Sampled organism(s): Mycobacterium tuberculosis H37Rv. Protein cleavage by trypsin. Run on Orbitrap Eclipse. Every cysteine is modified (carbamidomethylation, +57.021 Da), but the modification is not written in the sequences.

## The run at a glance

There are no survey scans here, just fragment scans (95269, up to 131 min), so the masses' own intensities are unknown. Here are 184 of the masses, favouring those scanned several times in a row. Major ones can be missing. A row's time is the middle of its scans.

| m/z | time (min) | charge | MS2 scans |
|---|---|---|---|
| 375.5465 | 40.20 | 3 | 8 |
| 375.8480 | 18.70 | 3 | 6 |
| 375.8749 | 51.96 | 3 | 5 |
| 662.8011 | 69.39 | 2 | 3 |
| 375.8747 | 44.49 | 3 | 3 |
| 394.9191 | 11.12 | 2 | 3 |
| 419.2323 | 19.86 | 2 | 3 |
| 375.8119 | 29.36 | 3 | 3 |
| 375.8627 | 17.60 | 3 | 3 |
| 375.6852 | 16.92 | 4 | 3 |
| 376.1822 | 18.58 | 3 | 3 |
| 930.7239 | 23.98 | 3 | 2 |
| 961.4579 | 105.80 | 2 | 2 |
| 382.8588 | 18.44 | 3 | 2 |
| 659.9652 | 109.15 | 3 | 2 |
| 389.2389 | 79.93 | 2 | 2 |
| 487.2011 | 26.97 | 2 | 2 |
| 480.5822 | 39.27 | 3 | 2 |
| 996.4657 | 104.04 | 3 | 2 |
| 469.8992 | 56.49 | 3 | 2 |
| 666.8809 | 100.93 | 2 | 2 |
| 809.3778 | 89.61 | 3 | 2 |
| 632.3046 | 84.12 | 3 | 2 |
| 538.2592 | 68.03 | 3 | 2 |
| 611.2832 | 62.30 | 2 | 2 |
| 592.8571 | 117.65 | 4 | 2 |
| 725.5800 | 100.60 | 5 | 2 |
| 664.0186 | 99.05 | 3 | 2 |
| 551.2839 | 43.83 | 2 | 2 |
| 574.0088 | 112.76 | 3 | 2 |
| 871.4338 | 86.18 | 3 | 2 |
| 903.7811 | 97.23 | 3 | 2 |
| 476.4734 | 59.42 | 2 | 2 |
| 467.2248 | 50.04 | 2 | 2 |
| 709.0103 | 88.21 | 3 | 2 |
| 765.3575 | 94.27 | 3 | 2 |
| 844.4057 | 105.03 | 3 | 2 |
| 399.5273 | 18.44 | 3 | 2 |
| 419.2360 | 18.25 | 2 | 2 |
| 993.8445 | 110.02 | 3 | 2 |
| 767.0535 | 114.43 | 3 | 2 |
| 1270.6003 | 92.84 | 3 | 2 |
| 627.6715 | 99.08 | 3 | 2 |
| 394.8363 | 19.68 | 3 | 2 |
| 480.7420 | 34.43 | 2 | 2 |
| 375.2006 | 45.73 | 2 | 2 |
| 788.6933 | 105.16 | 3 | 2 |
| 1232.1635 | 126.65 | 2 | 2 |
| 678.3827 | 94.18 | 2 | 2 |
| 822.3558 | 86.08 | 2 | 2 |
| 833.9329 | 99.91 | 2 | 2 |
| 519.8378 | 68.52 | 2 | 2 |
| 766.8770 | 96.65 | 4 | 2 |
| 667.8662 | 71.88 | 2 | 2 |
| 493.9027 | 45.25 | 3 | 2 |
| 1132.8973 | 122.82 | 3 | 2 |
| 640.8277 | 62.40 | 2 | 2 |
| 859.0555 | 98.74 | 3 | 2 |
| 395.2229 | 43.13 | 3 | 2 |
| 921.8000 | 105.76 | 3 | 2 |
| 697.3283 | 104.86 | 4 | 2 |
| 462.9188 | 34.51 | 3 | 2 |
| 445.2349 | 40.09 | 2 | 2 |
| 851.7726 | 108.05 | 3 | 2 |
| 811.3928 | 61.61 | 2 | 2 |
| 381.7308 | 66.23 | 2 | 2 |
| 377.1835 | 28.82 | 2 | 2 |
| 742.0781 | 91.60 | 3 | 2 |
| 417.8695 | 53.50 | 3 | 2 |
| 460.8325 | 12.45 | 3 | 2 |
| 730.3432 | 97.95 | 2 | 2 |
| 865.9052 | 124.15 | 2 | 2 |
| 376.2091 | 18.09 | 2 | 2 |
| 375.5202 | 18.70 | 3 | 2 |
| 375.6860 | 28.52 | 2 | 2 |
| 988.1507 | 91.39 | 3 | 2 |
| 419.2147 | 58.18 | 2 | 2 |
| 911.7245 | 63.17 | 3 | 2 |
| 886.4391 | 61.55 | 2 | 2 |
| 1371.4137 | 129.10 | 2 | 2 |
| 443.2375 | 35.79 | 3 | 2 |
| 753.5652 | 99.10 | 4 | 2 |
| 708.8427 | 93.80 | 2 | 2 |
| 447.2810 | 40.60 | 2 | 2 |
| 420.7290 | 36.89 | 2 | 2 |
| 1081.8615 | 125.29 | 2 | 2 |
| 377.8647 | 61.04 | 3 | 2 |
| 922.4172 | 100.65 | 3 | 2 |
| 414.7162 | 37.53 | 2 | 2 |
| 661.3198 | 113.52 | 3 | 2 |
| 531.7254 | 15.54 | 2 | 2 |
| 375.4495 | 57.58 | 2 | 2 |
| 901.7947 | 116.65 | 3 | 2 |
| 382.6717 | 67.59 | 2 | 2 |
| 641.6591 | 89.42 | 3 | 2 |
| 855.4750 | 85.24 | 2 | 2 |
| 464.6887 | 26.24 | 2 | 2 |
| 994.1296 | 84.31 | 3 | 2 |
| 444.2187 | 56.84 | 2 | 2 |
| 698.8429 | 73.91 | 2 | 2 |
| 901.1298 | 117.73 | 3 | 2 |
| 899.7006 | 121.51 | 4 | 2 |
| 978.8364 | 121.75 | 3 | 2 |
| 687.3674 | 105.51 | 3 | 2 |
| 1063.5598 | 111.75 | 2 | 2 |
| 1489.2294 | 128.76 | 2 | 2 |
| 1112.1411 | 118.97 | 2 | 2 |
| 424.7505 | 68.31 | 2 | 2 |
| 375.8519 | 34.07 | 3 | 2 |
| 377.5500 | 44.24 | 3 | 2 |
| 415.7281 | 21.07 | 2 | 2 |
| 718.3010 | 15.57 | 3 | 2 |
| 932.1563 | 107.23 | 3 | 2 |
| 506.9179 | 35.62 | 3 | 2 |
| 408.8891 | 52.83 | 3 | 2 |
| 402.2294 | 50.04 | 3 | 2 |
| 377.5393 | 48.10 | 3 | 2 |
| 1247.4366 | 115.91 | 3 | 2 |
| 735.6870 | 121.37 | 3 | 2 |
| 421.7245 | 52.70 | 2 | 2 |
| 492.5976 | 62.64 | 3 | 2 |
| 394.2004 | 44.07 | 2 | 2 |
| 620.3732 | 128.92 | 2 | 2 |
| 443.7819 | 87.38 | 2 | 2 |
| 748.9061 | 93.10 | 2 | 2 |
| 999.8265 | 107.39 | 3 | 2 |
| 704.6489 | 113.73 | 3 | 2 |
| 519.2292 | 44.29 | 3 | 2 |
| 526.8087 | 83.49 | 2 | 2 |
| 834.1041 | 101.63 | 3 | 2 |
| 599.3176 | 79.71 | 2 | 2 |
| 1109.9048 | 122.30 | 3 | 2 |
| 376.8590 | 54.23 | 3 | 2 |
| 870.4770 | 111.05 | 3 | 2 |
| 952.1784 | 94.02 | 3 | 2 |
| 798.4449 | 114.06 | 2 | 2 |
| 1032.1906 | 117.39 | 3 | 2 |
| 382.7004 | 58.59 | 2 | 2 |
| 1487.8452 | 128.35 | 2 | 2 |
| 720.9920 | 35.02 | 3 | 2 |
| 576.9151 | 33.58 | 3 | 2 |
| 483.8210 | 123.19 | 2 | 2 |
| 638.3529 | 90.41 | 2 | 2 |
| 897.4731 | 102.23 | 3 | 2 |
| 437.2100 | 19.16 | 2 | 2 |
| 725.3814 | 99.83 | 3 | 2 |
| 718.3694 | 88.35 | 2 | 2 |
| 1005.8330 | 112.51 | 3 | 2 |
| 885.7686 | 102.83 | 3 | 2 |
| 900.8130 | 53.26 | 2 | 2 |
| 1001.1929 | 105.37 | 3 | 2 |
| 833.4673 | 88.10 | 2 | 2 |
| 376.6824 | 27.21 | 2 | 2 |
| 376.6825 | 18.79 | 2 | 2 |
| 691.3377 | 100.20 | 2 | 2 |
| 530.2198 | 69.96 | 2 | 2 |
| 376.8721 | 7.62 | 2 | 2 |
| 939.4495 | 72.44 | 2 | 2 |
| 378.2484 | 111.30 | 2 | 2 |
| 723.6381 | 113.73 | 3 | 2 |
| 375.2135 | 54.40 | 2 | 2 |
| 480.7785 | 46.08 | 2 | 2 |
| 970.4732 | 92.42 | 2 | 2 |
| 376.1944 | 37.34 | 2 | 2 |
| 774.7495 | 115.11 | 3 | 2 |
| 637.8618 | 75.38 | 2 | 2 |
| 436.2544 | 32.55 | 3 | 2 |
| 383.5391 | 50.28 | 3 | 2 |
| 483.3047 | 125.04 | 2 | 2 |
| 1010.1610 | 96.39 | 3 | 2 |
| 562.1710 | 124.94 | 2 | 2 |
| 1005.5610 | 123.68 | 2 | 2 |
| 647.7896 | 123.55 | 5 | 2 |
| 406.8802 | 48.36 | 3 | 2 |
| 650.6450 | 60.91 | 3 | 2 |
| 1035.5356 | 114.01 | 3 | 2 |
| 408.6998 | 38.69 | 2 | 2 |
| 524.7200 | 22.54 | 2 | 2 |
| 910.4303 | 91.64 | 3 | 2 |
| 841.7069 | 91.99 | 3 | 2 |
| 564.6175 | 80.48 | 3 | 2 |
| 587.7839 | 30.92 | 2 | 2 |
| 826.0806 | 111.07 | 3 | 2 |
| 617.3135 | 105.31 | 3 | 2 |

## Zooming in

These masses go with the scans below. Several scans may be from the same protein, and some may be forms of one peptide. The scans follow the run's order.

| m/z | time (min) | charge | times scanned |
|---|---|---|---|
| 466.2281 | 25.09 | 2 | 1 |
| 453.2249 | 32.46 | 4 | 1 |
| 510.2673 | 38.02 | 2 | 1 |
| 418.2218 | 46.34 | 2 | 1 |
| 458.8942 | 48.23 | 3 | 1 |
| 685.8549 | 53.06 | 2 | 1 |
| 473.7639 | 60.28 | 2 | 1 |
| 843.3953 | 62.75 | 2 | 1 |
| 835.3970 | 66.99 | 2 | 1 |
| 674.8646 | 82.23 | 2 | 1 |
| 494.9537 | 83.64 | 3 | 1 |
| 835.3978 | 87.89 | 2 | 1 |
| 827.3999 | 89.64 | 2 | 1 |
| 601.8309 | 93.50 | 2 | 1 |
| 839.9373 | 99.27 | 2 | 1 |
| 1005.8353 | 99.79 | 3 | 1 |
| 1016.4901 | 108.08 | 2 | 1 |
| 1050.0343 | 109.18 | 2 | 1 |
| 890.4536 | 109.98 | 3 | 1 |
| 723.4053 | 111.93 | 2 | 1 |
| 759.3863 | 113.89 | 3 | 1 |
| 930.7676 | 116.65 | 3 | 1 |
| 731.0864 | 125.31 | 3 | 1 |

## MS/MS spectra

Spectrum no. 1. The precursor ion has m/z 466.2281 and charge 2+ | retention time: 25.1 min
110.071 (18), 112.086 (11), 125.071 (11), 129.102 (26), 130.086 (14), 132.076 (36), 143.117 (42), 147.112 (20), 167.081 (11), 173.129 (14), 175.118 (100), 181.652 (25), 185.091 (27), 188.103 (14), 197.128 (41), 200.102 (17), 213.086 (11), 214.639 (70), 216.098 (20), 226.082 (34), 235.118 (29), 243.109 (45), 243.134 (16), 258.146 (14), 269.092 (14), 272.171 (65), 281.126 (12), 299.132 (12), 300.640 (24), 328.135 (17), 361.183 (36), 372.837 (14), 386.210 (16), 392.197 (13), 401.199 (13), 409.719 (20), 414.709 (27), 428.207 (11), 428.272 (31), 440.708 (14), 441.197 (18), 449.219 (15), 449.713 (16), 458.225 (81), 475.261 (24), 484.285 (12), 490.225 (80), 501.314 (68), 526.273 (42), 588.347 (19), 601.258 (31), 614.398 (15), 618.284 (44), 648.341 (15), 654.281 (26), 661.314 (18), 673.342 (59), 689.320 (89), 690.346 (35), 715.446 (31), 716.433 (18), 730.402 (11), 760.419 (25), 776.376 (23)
Labelled peaks:
175.118  y1+
689.320  y6+
490.225  y4+
618.284  y5+
361.183  y3+
601.258  y5-NH3+
300.640  y5-H2O++
243.134  b2+
112.086  immonium R-NH3
Potential peptides:
#1 ELAQEADR, very strong, 99%

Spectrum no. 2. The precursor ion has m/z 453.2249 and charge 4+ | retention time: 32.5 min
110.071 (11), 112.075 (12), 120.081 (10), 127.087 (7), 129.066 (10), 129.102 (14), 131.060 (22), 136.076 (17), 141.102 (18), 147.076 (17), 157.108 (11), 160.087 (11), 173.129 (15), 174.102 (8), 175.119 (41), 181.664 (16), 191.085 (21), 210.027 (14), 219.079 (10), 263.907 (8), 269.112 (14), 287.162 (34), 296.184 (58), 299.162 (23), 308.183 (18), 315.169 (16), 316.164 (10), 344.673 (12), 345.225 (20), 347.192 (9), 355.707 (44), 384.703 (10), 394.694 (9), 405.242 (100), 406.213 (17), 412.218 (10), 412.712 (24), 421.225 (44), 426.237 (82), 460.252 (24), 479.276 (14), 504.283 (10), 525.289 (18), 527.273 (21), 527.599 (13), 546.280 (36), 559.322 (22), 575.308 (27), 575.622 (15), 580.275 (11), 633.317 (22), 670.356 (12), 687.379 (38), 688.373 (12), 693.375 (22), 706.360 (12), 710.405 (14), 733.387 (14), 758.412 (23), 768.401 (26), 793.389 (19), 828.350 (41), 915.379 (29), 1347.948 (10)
Labelled peaks: no ion series assigned
Potential peptides: no peptide assigned

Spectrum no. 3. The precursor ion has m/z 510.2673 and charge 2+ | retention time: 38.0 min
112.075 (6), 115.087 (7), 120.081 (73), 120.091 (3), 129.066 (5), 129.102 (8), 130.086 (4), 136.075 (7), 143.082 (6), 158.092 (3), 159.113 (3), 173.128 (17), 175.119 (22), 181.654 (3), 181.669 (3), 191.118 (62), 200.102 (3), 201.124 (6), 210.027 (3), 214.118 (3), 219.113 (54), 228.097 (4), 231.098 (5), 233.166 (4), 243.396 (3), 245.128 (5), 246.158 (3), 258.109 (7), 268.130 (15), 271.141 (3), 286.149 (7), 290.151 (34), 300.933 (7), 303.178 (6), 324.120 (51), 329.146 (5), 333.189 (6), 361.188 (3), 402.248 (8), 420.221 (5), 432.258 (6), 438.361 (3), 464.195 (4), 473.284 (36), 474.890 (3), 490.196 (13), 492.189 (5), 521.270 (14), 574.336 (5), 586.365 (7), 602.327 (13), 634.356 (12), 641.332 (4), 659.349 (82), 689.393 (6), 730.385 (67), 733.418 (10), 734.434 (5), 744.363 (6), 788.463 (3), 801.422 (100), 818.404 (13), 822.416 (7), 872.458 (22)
Labelled peaks:
801.422  y8+
659.349  y6+
120.081  immonium F
730.385  y7+
191.118  a2+
219.113  b2+
473.284  y4+
290.151  b3+
872.458  y9+
175.119  y1+
602.327  y5+
402.248  y3+
286.149  y2-NH3+
258.109  int(AGE)
115.087  int(AA-CO)
303.178  y2+
143.082  int(AA)
329.146  int(AAGE)
129.066  int(AG)
641.332  y6-H2O+
214.118  int(AAA)
361.188  b4+
271.141  int(AAAG)
200.102  int(AAG)
158.092  y1-NH3+
Potential peptides:
#1 FAAAGEAVQR, very strong, 99%

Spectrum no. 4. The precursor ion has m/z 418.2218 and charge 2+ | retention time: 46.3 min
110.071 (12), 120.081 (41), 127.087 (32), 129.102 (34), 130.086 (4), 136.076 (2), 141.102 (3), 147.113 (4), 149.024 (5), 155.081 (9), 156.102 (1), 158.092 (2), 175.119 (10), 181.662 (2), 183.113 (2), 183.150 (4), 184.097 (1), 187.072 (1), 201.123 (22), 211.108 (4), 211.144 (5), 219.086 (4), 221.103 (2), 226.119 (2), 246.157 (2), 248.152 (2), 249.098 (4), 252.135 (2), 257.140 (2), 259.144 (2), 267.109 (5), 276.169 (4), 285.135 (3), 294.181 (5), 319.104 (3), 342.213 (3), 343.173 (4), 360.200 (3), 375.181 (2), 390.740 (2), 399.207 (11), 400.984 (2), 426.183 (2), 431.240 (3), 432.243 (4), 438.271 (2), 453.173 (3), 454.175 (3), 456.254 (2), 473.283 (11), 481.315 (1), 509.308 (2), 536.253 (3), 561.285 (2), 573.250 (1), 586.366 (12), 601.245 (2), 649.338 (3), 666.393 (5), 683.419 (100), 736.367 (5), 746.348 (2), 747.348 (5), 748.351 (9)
Labelled peaks:
175.119  y1+
736.367  y6+
276.169  y2+
649.338  y5+
431.240  b4+
536.253  y4+
158.092  y1-NH3+
259.144  y2-NH3+
Potential peptides:
#1 VSLMETR, strong, 90%

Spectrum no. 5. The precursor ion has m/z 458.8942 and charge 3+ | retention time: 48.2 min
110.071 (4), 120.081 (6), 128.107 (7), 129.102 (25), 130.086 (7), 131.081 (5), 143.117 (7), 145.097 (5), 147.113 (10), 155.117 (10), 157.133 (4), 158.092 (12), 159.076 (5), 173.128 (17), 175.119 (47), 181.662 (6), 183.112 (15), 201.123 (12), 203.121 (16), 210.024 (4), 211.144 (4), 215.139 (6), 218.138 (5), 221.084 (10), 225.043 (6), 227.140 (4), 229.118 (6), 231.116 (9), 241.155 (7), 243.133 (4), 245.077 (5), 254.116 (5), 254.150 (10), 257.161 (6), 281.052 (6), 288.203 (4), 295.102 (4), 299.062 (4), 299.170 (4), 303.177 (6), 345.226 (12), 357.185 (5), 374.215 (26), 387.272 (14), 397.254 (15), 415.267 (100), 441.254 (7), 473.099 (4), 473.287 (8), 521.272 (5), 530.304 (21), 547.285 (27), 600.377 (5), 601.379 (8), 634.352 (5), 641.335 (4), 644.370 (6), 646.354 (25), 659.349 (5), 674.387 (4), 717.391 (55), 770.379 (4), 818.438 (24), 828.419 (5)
Labelled peaks:
175.119  y1+
374.215  y3+
530.304  y5+
203.121  a2+
158.092  y1-NH3+
231.116  b2+
473.287  y4+
303.177  y2+
659.349  y6+
357.185  y3-NH3+
641.335  y6-H2O+
299.170  int(VAQ)
Potential peptides:
#1 VMVEAADEGVAQR, very strong, 99%

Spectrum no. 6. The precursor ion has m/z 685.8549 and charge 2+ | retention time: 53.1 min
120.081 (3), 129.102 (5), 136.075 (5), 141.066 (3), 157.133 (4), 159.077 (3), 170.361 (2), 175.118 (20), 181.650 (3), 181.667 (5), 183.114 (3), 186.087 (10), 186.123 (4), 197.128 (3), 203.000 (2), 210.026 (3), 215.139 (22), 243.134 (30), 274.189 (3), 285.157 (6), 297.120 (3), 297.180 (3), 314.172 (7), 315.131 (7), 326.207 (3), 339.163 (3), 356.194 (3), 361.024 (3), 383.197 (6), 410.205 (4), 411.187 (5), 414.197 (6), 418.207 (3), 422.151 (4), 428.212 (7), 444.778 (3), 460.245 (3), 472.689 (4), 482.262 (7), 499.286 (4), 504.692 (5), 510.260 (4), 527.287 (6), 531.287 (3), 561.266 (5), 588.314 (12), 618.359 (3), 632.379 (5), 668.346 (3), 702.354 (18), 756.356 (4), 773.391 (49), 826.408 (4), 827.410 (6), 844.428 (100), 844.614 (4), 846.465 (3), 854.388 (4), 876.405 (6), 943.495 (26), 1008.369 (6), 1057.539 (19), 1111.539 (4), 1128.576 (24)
Labelled peaks:
844.428  y8+
773.391  y7+
243.134  b2+
943.495  y9+
1128.576  y11+
215.139  a2+
175.118  y1+
1057.539  y10+
702.354  y6+
588.314  y5+
186.087  int(AN)
428.212  b4+
314.172  b3+
315.131  int(EAN)
285.157  int(ANV)
414.197  y8-NH3++
827.410  y8-NH3+
527.287  b5+
411.187  b4-NH3+
826.408  y8-H2O+
510.260  b5-NH3+
756.356  y7-NH3+
499.286  a5+
1111.539  y11-NH3+
410.205  b4-H2O+
297.120  int(EAN-H2O)
531.287  y4+
356.194  int(ANVA)
418.207  y3+
Potential peptides:
#1 LEANVAANGLQDR, very strong, 99%

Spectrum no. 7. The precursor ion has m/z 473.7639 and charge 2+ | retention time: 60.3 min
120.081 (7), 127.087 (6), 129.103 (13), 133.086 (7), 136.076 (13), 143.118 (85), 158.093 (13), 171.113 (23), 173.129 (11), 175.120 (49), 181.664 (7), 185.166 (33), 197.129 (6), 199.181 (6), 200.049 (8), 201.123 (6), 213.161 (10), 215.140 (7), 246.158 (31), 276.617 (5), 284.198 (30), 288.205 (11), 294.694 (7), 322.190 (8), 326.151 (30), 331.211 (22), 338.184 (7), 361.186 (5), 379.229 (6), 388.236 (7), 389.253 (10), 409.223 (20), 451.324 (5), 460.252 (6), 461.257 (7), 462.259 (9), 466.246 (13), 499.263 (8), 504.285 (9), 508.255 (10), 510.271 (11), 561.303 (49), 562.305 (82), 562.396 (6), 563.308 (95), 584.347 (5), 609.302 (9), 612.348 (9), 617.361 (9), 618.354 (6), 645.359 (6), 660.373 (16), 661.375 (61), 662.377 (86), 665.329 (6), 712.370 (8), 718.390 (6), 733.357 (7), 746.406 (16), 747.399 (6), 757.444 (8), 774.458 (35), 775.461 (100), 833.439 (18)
Labelled peaks:
175.120  y1+
833.439  y7+
746.406  y6+
158.093  y1-NH3+
173.129  a2+
288.205  y2+
389.253  y3+
617.361  y5+
504.285  y4+
201.123  b2+
Potential peptides:
#1 LSELDTLR, strong, 90%
Further peaks fit a co-eluting peptide: GILVTEGVR [z=2] - b2+ 171.113, b3+ 284.198, y3+ 331.211, y4+ 460.252, y5+ 561.303, y6+ 660.373

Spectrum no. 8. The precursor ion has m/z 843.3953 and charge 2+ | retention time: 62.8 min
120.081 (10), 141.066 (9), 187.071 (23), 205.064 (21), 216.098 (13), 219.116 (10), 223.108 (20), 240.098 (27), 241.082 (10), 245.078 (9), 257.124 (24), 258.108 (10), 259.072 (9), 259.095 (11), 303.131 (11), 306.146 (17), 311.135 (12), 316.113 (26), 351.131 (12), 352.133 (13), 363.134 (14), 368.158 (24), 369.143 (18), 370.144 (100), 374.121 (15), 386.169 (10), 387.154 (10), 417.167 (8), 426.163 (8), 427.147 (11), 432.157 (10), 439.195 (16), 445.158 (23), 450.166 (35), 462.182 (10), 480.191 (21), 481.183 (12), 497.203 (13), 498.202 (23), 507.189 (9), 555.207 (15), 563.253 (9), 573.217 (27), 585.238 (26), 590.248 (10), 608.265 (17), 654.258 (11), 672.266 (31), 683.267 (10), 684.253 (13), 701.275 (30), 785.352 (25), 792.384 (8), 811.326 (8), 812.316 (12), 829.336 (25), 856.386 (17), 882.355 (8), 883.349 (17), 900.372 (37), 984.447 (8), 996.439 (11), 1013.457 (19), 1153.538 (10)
Labelled peaks:
1153.538  y11+
219.116  a2+
Potential peptides:
#1 M(ox)VQTGSSLSDLASAM(ox)R, weak, 60%

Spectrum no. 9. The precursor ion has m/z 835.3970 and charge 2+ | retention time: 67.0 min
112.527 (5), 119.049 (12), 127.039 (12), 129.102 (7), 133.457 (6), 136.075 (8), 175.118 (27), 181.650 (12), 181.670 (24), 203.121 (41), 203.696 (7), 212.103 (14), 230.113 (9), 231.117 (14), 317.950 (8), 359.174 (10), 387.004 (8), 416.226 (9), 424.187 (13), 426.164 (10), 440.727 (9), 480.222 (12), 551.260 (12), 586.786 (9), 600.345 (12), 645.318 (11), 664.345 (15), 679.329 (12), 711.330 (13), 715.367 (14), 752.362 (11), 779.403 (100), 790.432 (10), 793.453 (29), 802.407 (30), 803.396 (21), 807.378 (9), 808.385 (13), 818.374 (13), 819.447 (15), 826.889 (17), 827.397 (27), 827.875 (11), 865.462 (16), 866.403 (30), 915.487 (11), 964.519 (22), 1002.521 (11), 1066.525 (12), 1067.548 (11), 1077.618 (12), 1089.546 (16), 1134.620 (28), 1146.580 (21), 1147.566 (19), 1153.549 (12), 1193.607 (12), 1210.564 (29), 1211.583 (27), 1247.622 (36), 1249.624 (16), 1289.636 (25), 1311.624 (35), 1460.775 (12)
Labelled peaks:
203.121  a2+
1247.622  y13-CH4SO+
1311.624  y13+
802.407  y8-CH4SO+
866.403  y8+
1210.564  y12+
827.397  parent-NH3++ isotope
175.118  y1+
1146.580  y12-CH4SO+
803.396  parent-CH4SO++
826.889  parent-NH3++
1089.546  y11-CH4SO+
664.345  y6+
212.103  int(ASA-H2O)
231.117  b2+
711.330  y14-H2O++
480.222  y4+
1153.549  y11+
551.260  y5+
600.345  y6-CH4SO+
1066.525  y10+
915.487  y9-CH4SO+
1002.521  y10-CH4SO+
359.174  b3+
230.113  int(ASA)
416.226  y4-CH4SO+
Potential peptides:
#1 MVQTGSSLSDLASAM(ox)R, very strong, 99%

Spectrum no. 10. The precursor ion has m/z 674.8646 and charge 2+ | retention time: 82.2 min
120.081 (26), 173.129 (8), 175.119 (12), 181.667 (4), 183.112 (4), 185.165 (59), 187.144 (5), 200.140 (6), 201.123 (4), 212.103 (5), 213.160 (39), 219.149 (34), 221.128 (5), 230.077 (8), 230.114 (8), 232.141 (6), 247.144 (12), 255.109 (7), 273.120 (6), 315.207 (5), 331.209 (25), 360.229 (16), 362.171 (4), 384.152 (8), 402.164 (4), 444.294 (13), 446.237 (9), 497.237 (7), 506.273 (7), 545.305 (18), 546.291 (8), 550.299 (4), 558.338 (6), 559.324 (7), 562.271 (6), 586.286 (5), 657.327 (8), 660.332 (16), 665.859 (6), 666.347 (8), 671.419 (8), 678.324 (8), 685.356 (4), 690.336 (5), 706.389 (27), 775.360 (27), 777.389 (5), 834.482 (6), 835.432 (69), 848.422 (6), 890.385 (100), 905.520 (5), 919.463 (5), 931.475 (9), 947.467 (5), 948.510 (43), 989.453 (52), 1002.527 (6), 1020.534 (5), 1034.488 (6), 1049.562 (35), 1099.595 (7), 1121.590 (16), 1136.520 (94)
Labelled peaks:
1121.590  y10+
175.119  y1+
666.347  parent-NH3++
671.419  y6+
497.237  b5-H2O+
1002.527  y9-H2O+
834.482  y7+
200.140  a2+
665.859  parent-H2O++
558.338  y5+
905.520  y8+
Potential peptides:
#1 QVTDAYLAQLAR, strong, 90%
Further peaks fit a co-eluting peptide: LVFVDDDVDVGR [z=2] - b2+ 213.160, y2+ 232.141, y3+ 331.209, b3+ 360.229, y4+ 446.237, y5+ 545.305, y6+ 660.332, y7+ 775.360, y8+ 890.385, y9+ 989.453, y10+ 1136.520

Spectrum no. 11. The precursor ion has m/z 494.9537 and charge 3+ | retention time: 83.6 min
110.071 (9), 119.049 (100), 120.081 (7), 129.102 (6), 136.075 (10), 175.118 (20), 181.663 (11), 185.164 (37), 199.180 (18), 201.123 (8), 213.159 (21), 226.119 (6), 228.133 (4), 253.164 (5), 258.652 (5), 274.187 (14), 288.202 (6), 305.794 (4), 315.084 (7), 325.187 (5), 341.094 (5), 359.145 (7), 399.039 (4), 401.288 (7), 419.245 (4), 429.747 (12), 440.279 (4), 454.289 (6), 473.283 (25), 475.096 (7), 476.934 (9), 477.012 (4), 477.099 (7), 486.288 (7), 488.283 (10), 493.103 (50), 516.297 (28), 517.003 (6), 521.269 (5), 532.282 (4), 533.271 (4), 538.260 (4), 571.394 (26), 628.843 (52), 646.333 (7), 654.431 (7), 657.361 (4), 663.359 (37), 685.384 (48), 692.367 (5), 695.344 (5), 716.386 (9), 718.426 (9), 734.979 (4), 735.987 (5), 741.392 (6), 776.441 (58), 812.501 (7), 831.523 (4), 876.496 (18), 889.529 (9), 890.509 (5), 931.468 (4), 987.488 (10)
Labelled peaks:
628.843  y11++
685.384  y12++
516.297  y4+
175.118  y1+
199.180  a2+
987.488  y9+
288.202  y2+
258.652  y4++
419.245  y3+
Potential peptides:
#1 ILLRPSGTEPMIR, very strong, 99%

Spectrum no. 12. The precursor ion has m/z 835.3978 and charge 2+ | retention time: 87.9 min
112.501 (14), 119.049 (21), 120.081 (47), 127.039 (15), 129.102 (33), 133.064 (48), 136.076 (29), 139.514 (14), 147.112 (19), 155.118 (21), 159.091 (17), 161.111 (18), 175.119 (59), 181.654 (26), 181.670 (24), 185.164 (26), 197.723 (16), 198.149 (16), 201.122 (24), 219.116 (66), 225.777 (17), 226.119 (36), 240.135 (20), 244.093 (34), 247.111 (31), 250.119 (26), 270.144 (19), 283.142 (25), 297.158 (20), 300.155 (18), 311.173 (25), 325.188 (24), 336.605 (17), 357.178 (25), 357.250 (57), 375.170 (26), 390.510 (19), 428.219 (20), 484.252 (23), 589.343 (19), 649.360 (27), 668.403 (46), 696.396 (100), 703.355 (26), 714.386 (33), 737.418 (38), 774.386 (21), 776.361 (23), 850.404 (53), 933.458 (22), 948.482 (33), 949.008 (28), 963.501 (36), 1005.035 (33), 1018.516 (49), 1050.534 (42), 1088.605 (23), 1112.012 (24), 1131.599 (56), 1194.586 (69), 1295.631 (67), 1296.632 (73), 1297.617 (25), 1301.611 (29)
Labelled peaks:
1296.632  y13+ isotope
1194.586  y12+
1295.631  y13+
219.116  a2+
175.119  y1+
850.404  y8+
1050.534  y10+
963.501  y9+
247.111  b2+
375.170  b3+
311.173  b3-CH4SO+
300.155  int(DLA)
Potential peptides:
#1 M(ox)VQTGSSLSDLASAMR, strong, 90%

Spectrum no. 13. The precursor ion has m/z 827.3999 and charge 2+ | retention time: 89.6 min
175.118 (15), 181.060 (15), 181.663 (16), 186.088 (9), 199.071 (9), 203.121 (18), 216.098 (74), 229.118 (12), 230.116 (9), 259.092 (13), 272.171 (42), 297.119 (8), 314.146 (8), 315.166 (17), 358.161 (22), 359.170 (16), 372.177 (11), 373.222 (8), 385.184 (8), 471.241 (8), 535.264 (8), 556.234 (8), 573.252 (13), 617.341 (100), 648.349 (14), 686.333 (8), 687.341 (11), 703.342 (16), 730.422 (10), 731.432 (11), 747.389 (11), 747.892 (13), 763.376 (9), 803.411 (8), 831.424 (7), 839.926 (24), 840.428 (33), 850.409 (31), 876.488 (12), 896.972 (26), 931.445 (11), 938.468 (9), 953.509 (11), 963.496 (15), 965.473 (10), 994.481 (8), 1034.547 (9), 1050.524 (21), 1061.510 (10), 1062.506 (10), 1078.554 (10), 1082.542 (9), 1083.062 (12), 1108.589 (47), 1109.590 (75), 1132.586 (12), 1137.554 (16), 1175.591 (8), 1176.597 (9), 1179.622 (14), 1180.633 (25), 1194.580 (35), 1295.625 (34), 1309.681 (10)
Relative to scan 9, the neutral mass is about 15.99 Da lighter. Recurring here: scan 9's y1+. Moved by the same mass: that scan's y5+ to 535.264, y6+ to 648.349, y8+ to 850.409, y10+ to 1050.524, y11+ to 1137.554.
Labelled peaks:
1194.580  y12+
1295.625  y13+
850.409  y8+
1050.524  y10+
203.121  a2+
703.342  y14-H2O++
1137.554  y11+
963.496  y9+
175.118  y1+
648.349  y6+
763.376  y7+
230.116  int(ASA)
535.264  y5+
Potential peptides:
#1 MVQTGSSLSDLASAMR, very strong, 99%
Further peaks fit a co-eluting peptide: SQVEEIIGQGQQAPSGHIPFTPR [z=3] - b2+ 216.098, y2+ 272.171, b3+ 315.166, y3+ 373.222, b5+ 573.252, y5+ 617.341, b6+ 686.333, y6+ 730.422, y10+ 1108.589, y11+ 1179.622

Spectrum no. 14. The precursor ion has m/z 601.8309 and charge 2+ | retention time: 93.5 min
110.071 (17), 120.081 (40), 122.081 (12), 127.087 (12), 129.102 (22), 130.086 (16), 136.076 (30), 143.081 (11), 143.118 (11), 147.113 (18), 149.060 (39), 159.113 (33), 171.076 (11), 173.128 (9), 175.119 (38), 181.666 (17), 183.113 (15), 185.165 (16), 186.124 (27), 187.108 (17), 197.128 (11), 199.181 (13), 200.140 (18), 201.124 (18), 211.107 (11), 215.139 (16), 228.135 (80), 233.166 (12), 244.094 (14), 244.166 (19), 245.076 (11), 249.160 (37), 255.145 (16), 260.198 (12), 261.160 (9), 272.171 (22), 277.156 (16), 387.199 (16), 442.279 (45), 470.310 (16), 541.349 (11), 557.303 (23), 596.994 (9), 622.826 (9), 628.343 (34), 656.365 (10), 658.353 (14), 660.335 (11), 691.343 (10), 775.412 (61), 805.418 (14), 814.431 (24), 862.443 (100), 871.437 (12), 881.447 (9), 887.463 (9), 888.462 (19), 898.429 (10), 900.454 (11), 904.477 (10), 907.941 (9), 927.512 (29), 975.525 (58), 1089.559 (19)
Labelled peaks:
862.443  y8+
228.135  b2+
775.412  y7+
975.525  y9+
442.279  y4+
120.081  immonium F
175.119  y1+
628.343  y6+
557.303  y5+
272.171  y2+
1089.559  y10+
201.124  int(LS)
200.140  a2+
255.145  y2-NH3+
183.113  int(LS-H2O)
244.094  int(ADG)
211.107  b2-NH3+
173.128  int(LS-CO)
Potential peptides:
#1 INLSFADGLPR, very strong, 99%

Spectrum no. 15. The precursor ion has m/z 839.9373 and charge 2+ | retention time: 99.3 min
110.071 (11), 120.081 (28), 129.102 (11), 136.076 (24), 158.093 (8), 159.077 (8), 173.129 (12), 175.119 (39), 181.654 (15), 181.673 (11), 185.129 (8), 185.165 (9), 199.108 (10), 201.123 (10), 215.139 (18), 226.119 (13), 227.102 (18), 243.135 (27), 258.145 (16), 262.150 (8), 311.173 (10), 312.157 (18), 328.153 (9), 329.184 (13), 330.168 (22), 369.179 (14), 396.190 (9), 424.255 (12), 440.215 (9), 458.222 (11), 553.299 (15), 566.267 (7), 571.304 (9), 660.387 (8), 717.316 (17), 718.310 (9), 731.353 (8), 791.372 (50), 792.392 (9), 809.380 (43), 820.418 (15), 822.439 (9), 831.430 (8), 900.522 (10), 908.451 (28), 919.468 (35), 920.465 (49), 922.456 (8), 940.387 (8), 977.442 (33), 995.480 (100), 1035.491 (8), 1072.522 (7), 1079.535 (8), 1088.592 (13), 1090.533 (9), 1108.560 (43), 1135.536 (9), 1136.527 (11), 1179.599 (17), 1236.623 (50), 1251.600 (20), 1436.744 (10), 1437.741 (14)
Labelled peaks:
995.480  y9+
791.372  y7-H2O+
1236.623  y12+
1108.560  y10+
809.380  y7+
175.119  y1+
908.451  y8+
120.081  immonium F
243.135  b2+
330.168  b3+
215.139  a2+
312.157  b3-H2O+
1179.599  y11+
258.145  int(SLG)
553.299  b6-H2O+
1437.741  y14+ isotope
329.184  int(SLGA)
173.129  int(SL-CO)
201.123  int(SL)
1436.744  y14+
571.304  b6+
831.430  parent-NH3++
158.093  y1-NH3+
185.129  int(AI)
566.267  y4+
Potential peptides:
#1 IESLGAISVATAEFDR, very strong, 99%

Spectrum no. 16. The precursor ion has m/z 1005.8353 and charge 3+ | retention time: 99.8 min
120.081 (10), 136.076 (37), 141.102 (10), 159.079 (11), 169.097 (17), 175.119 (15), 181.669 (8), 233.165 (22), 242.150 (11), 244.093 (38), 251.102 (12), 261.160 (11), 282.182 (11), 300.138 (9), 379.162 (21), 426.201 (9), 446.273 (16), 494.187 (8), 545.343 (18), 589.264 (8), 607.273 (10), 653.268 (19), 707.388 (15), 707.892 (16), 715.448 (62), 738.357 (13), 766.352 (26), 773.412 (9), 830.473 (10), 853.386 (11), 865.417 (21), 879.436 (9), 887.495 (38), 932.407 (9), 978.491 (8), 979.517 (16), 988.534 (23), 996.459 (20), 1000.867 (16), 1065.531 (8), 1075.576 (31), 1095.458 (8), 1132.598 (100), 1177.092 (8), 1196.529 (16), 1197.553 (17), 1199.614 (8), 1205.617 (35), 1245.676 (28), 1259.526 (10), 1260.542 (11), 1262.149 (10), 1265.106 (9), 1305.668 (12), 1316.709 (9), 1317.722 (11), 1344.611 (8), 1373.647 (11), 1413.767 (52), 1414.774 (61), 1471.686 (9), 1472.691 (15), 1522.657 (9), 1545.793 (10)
Labelled peaks:
1132.598  y12+
715.448  y7+
1414.774  y15+ isotope
1413.767  y15+
887.495  y9+
244.093  b3+
136.076  immonium Y
1075.576  y11+
1245.676  y13+
988.534  y10+
545.343  y5+
169.097  int(PA)
446.273  y4+
707.892  y15++ isotope
175.119  y1+
1472.691  b15+ isotope
707.388  y15++
251.102  int(YS)
242.150  int(ALG)
282.182  int(PAL)
1317.722  y14+ isotope
1259.526  b13+
830.473  y8+
141.102  int(PA-CO)
607.273  b6+
300.138  int(MPA)
1471.686  b15+
1316.709  y14+
589.264  b6-H2O+
494.187  b5+
Potential peptides:
#1 AGDYSLGGEQSGHIVMPALGSTGDGIVTGLR, very strong, 99%

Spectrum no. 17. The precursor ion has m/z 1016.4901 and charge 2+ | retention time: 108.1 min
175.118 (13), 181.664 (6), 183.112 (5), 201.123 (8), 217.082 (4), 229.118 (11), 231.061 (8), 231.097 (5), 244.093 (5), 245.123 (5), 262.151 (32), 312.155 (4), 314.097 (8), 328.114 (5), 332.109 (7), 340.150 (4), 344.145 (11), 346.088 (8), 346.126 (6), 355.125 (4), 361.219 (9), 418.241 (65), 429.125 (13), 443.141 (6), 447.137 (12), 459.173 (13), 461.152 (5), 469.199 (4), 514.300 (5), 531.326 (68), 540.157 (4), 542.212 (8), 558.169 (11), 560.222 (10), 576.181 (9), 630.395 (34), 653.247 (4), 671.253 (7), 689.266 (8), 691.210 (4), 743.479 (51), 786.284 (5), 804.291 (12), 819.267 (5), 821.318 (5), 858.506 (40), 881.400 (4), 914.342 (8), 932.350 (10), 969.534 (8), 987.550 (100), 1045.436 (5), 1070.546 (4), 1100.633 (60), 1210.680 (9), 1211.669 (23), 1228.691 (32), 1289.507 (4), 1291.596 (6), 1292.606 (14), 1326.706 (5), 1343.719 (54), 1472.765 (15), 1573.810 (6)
Labelled peaks:
987.550  y9+
531.326  y5+
418.241  y4+
1100.633  y10+
1343.719  y12+
743.479  y7+
858.506  y8+
630.395  y6+
262.151  y2+
1228.691  y11+
1211.669  y11-NH3+
1472.765  y13+
175.118  y1+
459.173  b4+
447.137  int(DDDT)
804.291  b7+
344.145  b3+
229.118  b2+
932.350  b8+
560.222  b5+
1210.680  y11-H2O+
361.219  y3+
231.061  int(DD)
201.123  a2+
914.342  b8-H2O+
689.266  b6+
314.097  int(DDT-H2O)
346.088  int(DDD)
969.534  y9-H2O+
542.212  b5-H2O+
332.109  int(DDT)
671.253  b6-H2O+
346.126  int(DTE)
1573.810  y14+
245.123  y2-NH3+
786.284  b7-H2O+
244.093  int(DQ)
1045.436  b9+
231.097  int(TE)
328.114  int(DTE-H2O)
461.152  int(DDTE)
514.300  y5-NH3+
217.082  int(DT)
1289.507  b11+
Potential peptides:
#1 LDDDTEDQIEDLVLGVSR, very strong, 99%

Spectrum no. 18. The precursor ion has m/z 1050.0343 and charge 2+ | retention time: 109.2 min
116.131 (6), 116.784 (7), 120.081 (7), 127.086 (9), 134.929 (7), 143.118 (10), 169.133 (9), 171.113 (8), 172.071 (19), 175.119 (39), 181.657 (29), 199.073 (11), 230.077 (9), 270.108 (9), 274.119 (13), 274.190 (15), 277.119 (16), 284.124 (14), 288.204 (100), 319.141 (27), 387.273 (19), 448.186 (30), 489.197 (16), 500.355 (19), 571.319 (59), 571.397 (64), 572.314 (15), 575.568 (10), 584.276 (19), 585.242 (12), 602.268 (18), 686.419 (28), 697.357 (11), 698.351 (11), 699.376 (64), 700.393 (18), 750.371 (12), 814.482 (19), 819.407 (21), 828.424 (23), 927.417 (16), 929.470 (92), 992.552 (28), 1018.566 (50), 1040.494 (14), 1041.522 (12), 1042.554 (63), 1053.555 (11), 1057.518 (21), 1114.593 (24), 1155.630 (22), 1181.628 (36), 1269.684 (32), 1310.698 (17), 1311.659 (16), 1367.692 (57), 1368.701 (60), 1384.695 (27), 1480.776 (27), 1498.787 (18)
Labelled peaks:
288.204  y2+
929.470  y9+
699.376  y7+
1042.554  y10+
1368.701  y13-NH3+ isotope
571.319  y5+
1367.692  y13-NH3+
175.119  y1+
1269.684  y12+
1480.776  y14-NH3+
1384.695  y13+
828.424  y8+
1155.630  y11+
1057.518  b10+
584.276  b6-H2O+
602.268  b6+
489.197  b5+
927.417  b9-NH3+
284.124  int(PAD)
1040.494  b10-NH3+
1041.522  parent-NH3++
585.242  b6-NH3+
697.357  b7-H2O+
199.073  b2-H2O+
270.108  b3-H2O+
230.077  int(DN)
Potential peptides:
#1 DTANSLLDNLITEGAPADLR, very strong, 99%

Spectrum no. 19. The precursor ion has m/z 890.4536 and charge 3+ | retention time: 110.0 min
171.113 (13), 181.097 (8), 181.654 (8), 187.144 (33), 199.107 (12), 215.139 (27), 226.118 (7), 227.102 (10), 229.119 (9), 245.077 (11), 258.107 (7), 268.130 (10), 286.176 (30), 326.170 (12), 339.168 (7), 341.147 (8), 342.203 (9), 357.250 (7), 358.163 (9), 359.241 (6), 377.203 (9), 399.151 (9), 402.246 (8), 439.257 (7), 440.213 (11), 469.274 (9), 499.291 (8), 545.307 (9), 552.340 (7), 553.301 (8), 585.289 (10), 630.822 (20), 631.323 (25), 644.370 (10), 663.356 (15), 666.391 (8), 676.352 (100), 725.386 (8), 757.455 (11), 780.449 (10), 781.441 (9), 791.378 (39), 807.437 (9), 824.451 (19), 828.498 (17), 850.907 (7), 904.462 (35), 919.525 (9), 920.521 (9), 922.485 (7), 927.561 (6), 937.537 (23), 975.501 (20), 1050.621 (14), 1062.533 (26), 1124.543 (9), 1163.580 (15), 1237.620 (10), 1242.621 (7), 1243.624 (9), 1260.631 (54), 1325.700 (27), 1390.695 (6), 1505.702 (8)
Labelled peaks:
1325.700  y13+
828.498  y8+
663.356  y13++
757.455  y7+
644.370  y6+
545.307  y5+
927.561  y9+
359.241  y3+
Potential peptides:
#1 FALNEIDTVDPQPGEDVALVADIAR with an M+1 precursor, strong, 90%

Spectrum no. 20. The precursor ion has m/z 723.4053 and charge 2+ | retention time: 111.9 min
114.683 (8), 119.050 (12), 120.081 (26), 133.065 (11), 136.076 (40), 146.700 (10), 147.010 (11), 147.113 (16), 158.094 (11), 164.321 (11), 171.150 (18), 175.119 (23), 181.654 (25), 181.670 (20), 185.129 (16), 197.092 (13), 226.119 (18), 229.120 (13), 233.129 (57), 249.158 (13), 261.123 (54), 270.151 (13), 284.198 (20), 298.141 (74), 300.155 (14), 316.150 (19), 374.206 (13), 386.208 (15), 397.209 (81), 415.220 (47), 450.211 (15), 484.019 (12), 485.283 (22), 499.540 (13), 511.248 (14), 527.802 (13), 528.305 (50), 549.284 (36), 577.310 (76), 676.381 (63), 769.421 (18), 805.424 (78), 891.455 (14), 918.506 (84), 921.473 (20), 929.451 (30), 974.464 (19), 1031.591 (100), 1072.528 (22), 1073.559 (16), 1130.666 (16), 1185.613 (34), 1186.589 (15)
Labelled peaks:
1031.591  y9+
918.506  y8+
397.209  b4-H2O+
805.424  y7+
577.310  y5+
298.141  b3-H2O+
676.381  y6+
528.305  b5+
415.220  b4+
120.081  immonium F
175.119  y1+
316.150  b3+
1130.666  y10+
229.120  int(EV)
197.092  b2-H2O+
158.094  y1-NH3+
Potential peptides:
#1 (ac)-TATVLLEVPFSAR, very strong, 99%

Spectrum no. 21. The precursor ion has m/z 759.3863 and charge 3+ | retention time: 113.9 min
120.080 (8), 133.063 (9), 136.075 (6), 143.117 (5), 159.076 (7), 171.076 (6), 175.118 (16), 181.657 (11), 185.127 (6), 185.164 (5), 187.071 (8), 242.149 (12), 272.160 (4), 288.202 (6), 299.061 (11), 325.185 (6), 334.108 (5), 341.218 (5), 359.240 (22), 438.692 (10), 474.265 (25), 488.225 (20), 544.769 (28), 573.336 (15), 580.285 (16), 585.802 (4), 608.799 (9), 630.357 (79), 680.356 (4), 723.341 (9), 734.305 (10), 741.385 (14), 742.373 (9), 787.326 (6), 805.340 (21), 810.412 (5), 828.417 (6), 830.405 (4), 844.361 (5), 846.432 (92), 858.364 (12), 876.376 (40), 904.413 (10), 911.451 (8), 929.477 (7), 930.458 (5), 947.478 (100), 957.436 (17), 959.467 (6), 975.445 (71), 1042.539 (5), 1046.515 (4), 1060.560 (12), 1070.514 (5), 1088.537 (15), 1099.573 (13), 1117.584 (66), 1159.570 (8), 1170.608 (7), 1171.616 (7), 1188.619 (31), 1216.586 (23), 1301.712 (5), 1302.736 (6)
Labelled peaks:
947.478  y9+
846.432  y8+
630.357  y6+
975.445  b10+
1117.584  y11+
876.376  b9+
1188.619  y12+
474.265  y4+
1216.586  b13+
359.240  y3+
805.340  b8+
957.436  b10-H2O+
175.118  y1+
1088.537  b11+
573.336  y5+
741.385  y7-H2O+
1099.573  y11-H2O+
1060.560  y10+
858.364  b9-H2O+
242.149  int(AAV)
734.305  b7+
742.373  y7-NH3+
1159.570  b12+
187.071  int(GE)
911.451  b10-CH4SO+
1171.616  y12-H2O+ isotope
159.076  b2+
1170.608  y12-H2O+
929.477  y9-H2O+
828.417  y8-H2O+
288.202  y2+
787.326  b8-H2O+
185.127  int(IA)
341.218  int(VIAG)
1070.514  b11-H2O+
334.108  int(GEM(ox))
1301.712  y13+
930.458  y9-NH3+
272.160  int(GLT)
585.802  y12-H2O++
Potential peptides:
#1 ASGEM(ox)LEAAVIAGLTSEGVDALR, very strong, 99%

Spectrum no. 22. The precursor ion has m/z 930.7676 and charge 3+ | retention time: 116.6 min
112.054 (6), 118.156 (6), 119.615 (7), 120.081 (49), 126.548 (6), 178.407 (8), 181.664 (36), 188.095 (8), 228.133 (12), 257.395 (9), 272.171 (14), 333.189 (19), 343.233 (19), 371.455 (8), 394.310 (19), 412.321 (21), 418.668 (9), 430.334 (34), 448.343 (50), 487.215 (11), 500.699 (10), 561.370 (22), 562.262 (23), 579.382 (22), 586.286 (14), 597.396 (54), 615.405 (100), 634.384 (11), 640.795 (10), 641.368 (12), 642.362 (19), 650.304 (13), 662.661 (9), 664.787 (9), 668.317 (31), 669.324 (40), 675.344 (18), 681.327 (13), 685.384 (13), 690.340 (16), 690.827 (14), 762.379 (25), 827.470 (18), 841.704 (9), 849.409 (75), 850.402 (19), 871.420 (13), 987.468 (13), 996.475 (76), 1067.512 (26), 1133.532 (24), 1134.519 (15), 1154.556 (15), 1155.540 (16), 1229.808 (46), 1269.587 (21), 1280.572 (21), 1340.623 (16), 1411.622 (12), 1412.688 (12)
Labelled peaks:
996.475  y9+
849.409  y8+
120.081  immonium F
1067.512  y10+
762.379  y7+
1133.532  b12+
562.262  y5+
1269.587  y12+
1280.572  b13+
333.189  y3+
675.344  y6+
1340.623  y13+
1154.556  y11+
586.286  b7+
871.420  b10+
1411.622  y14+
228.133  int(AVG)
487.215  b6+
Potential peptides:
#1 TAAGDAVGEVDFFVAADSAFSSLNDTGR, very strong, 99%

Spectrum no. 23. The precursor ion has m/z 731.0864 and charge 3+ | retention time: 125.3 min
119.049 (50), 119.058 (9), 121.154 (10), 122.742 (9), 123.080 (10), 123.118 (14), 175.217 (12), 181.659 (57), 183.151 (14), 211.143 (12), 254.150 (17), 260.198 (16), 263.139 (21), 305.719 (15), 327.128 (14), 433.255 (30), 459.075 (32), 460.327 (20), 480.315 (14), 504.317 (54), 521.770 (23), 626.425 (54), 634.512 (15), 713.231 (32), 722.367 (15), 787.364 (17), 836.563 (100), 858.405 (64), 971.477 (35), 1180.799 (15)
Labelled peaks:
836.563  y8+
858.405  b8+
626.425  y6+
971.477  b9+
787.364  b7+
254.150  int(PVG)
260.198  y2+
Potential peptides:
#1 VPCTTLDALAAELPLPVGLLK, strong, 90%

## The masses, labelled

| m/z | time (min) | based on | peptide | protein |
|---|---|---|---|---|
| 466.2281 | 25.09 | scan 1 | ELAQEADR | recN |
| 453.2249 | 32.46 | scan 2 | no label | - |
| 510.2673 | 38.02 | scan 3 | FAAAGEAVQR | recN |
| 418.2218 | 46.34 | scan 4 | VSLMETR | rpsQ |
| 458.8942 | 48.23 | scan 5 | VMVEAADEGVAQR | glmM |
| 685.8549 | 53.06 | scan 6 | LEANVAANGLQDR | Conserved protein (P95137) |
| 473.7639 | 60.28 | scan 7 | LSELDTLR | recN |
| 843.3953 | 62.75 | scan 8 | M(ox)VQTGSSLSDLASAM(ox)R (uncertain) | glmM, if the peptide is right |
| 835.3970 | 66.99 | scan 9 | MVQTGSSLSDLASAM(ox)R | glmM |
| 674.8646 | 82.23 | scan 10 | QVTDAYLAQLAR | vapC29 |
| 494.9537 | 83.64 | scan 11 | ILLRPSGTEPMIR | glmM |
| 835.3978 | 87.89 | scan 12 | M(ox)VQTGSSLSDLASAMR | glmM |
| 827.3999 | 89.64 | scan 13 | MVQTGSSLSDLASAMR | glmM |
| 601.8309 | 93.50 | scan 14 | INLSFADGLPR | cyp121 |
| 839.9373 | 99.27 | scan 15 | IESLGAISVATAEFDR | recN |
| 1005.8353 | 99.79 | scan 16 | AGDYSLGGEQSGHIVMPALGSTGDGIVTGLR | glmM |
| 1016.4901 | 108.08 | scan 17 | LDDDTEDQIEDLVLGVSR | glmM |
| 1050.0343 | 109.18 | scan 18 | DTANSLLDNLITEGAPADLR | cyp121 |
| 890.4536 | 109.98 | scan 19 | FALNEIDTVDPQPGEDVALVADIAR with an M+1 precursor | recN |
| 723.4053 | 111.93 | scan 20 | (ac)-TATVLLEVPFSAR | cyp121 |
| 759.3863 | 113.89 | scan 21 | ASGEM(ox)LEAAVIAGLTSEGVDALR | glmM |
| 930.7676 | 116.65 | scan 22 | TAAGDAVGEVDFFVAADSAFSSLNDTGR | Conserved protein (P95137) |
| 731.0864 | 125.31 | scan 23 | VPCTTLDALAAELPLPVGLLK | Conserved protein (P95137) |

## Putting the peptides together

- Scans 1, 3, 7, 15 and 19: 5 peptides of DNA repair protein RecN (recN, P9WHI7). These scans cover residues 7-22, 156-165, 189-196 and 199-231 of its 587 residues.
- Scans 5, 9, 11, 12, 13, 16, 17 and 21: 6 peptides of Phosphoglucosamine mutase (glmM, P9WN41). These scans cover residues 53-75, 121-138, 320-350, 355-370 and 410-435 of its 448 residues. Scan 8 may belong here too.
- Scans 6, 22 and 23: 3 peptides of Conserved protein (Rv2955c, P95137). These scans cover residues 164-176, 182-209 and 218-238 of its 321 residues.
- Scans 14, 18 and 20: 3 peptides of Mycocyclosin synthase (cyp121, P9WPP7). These scans cover residues 2-14, 115-134 and 276-286 of its 396 residues.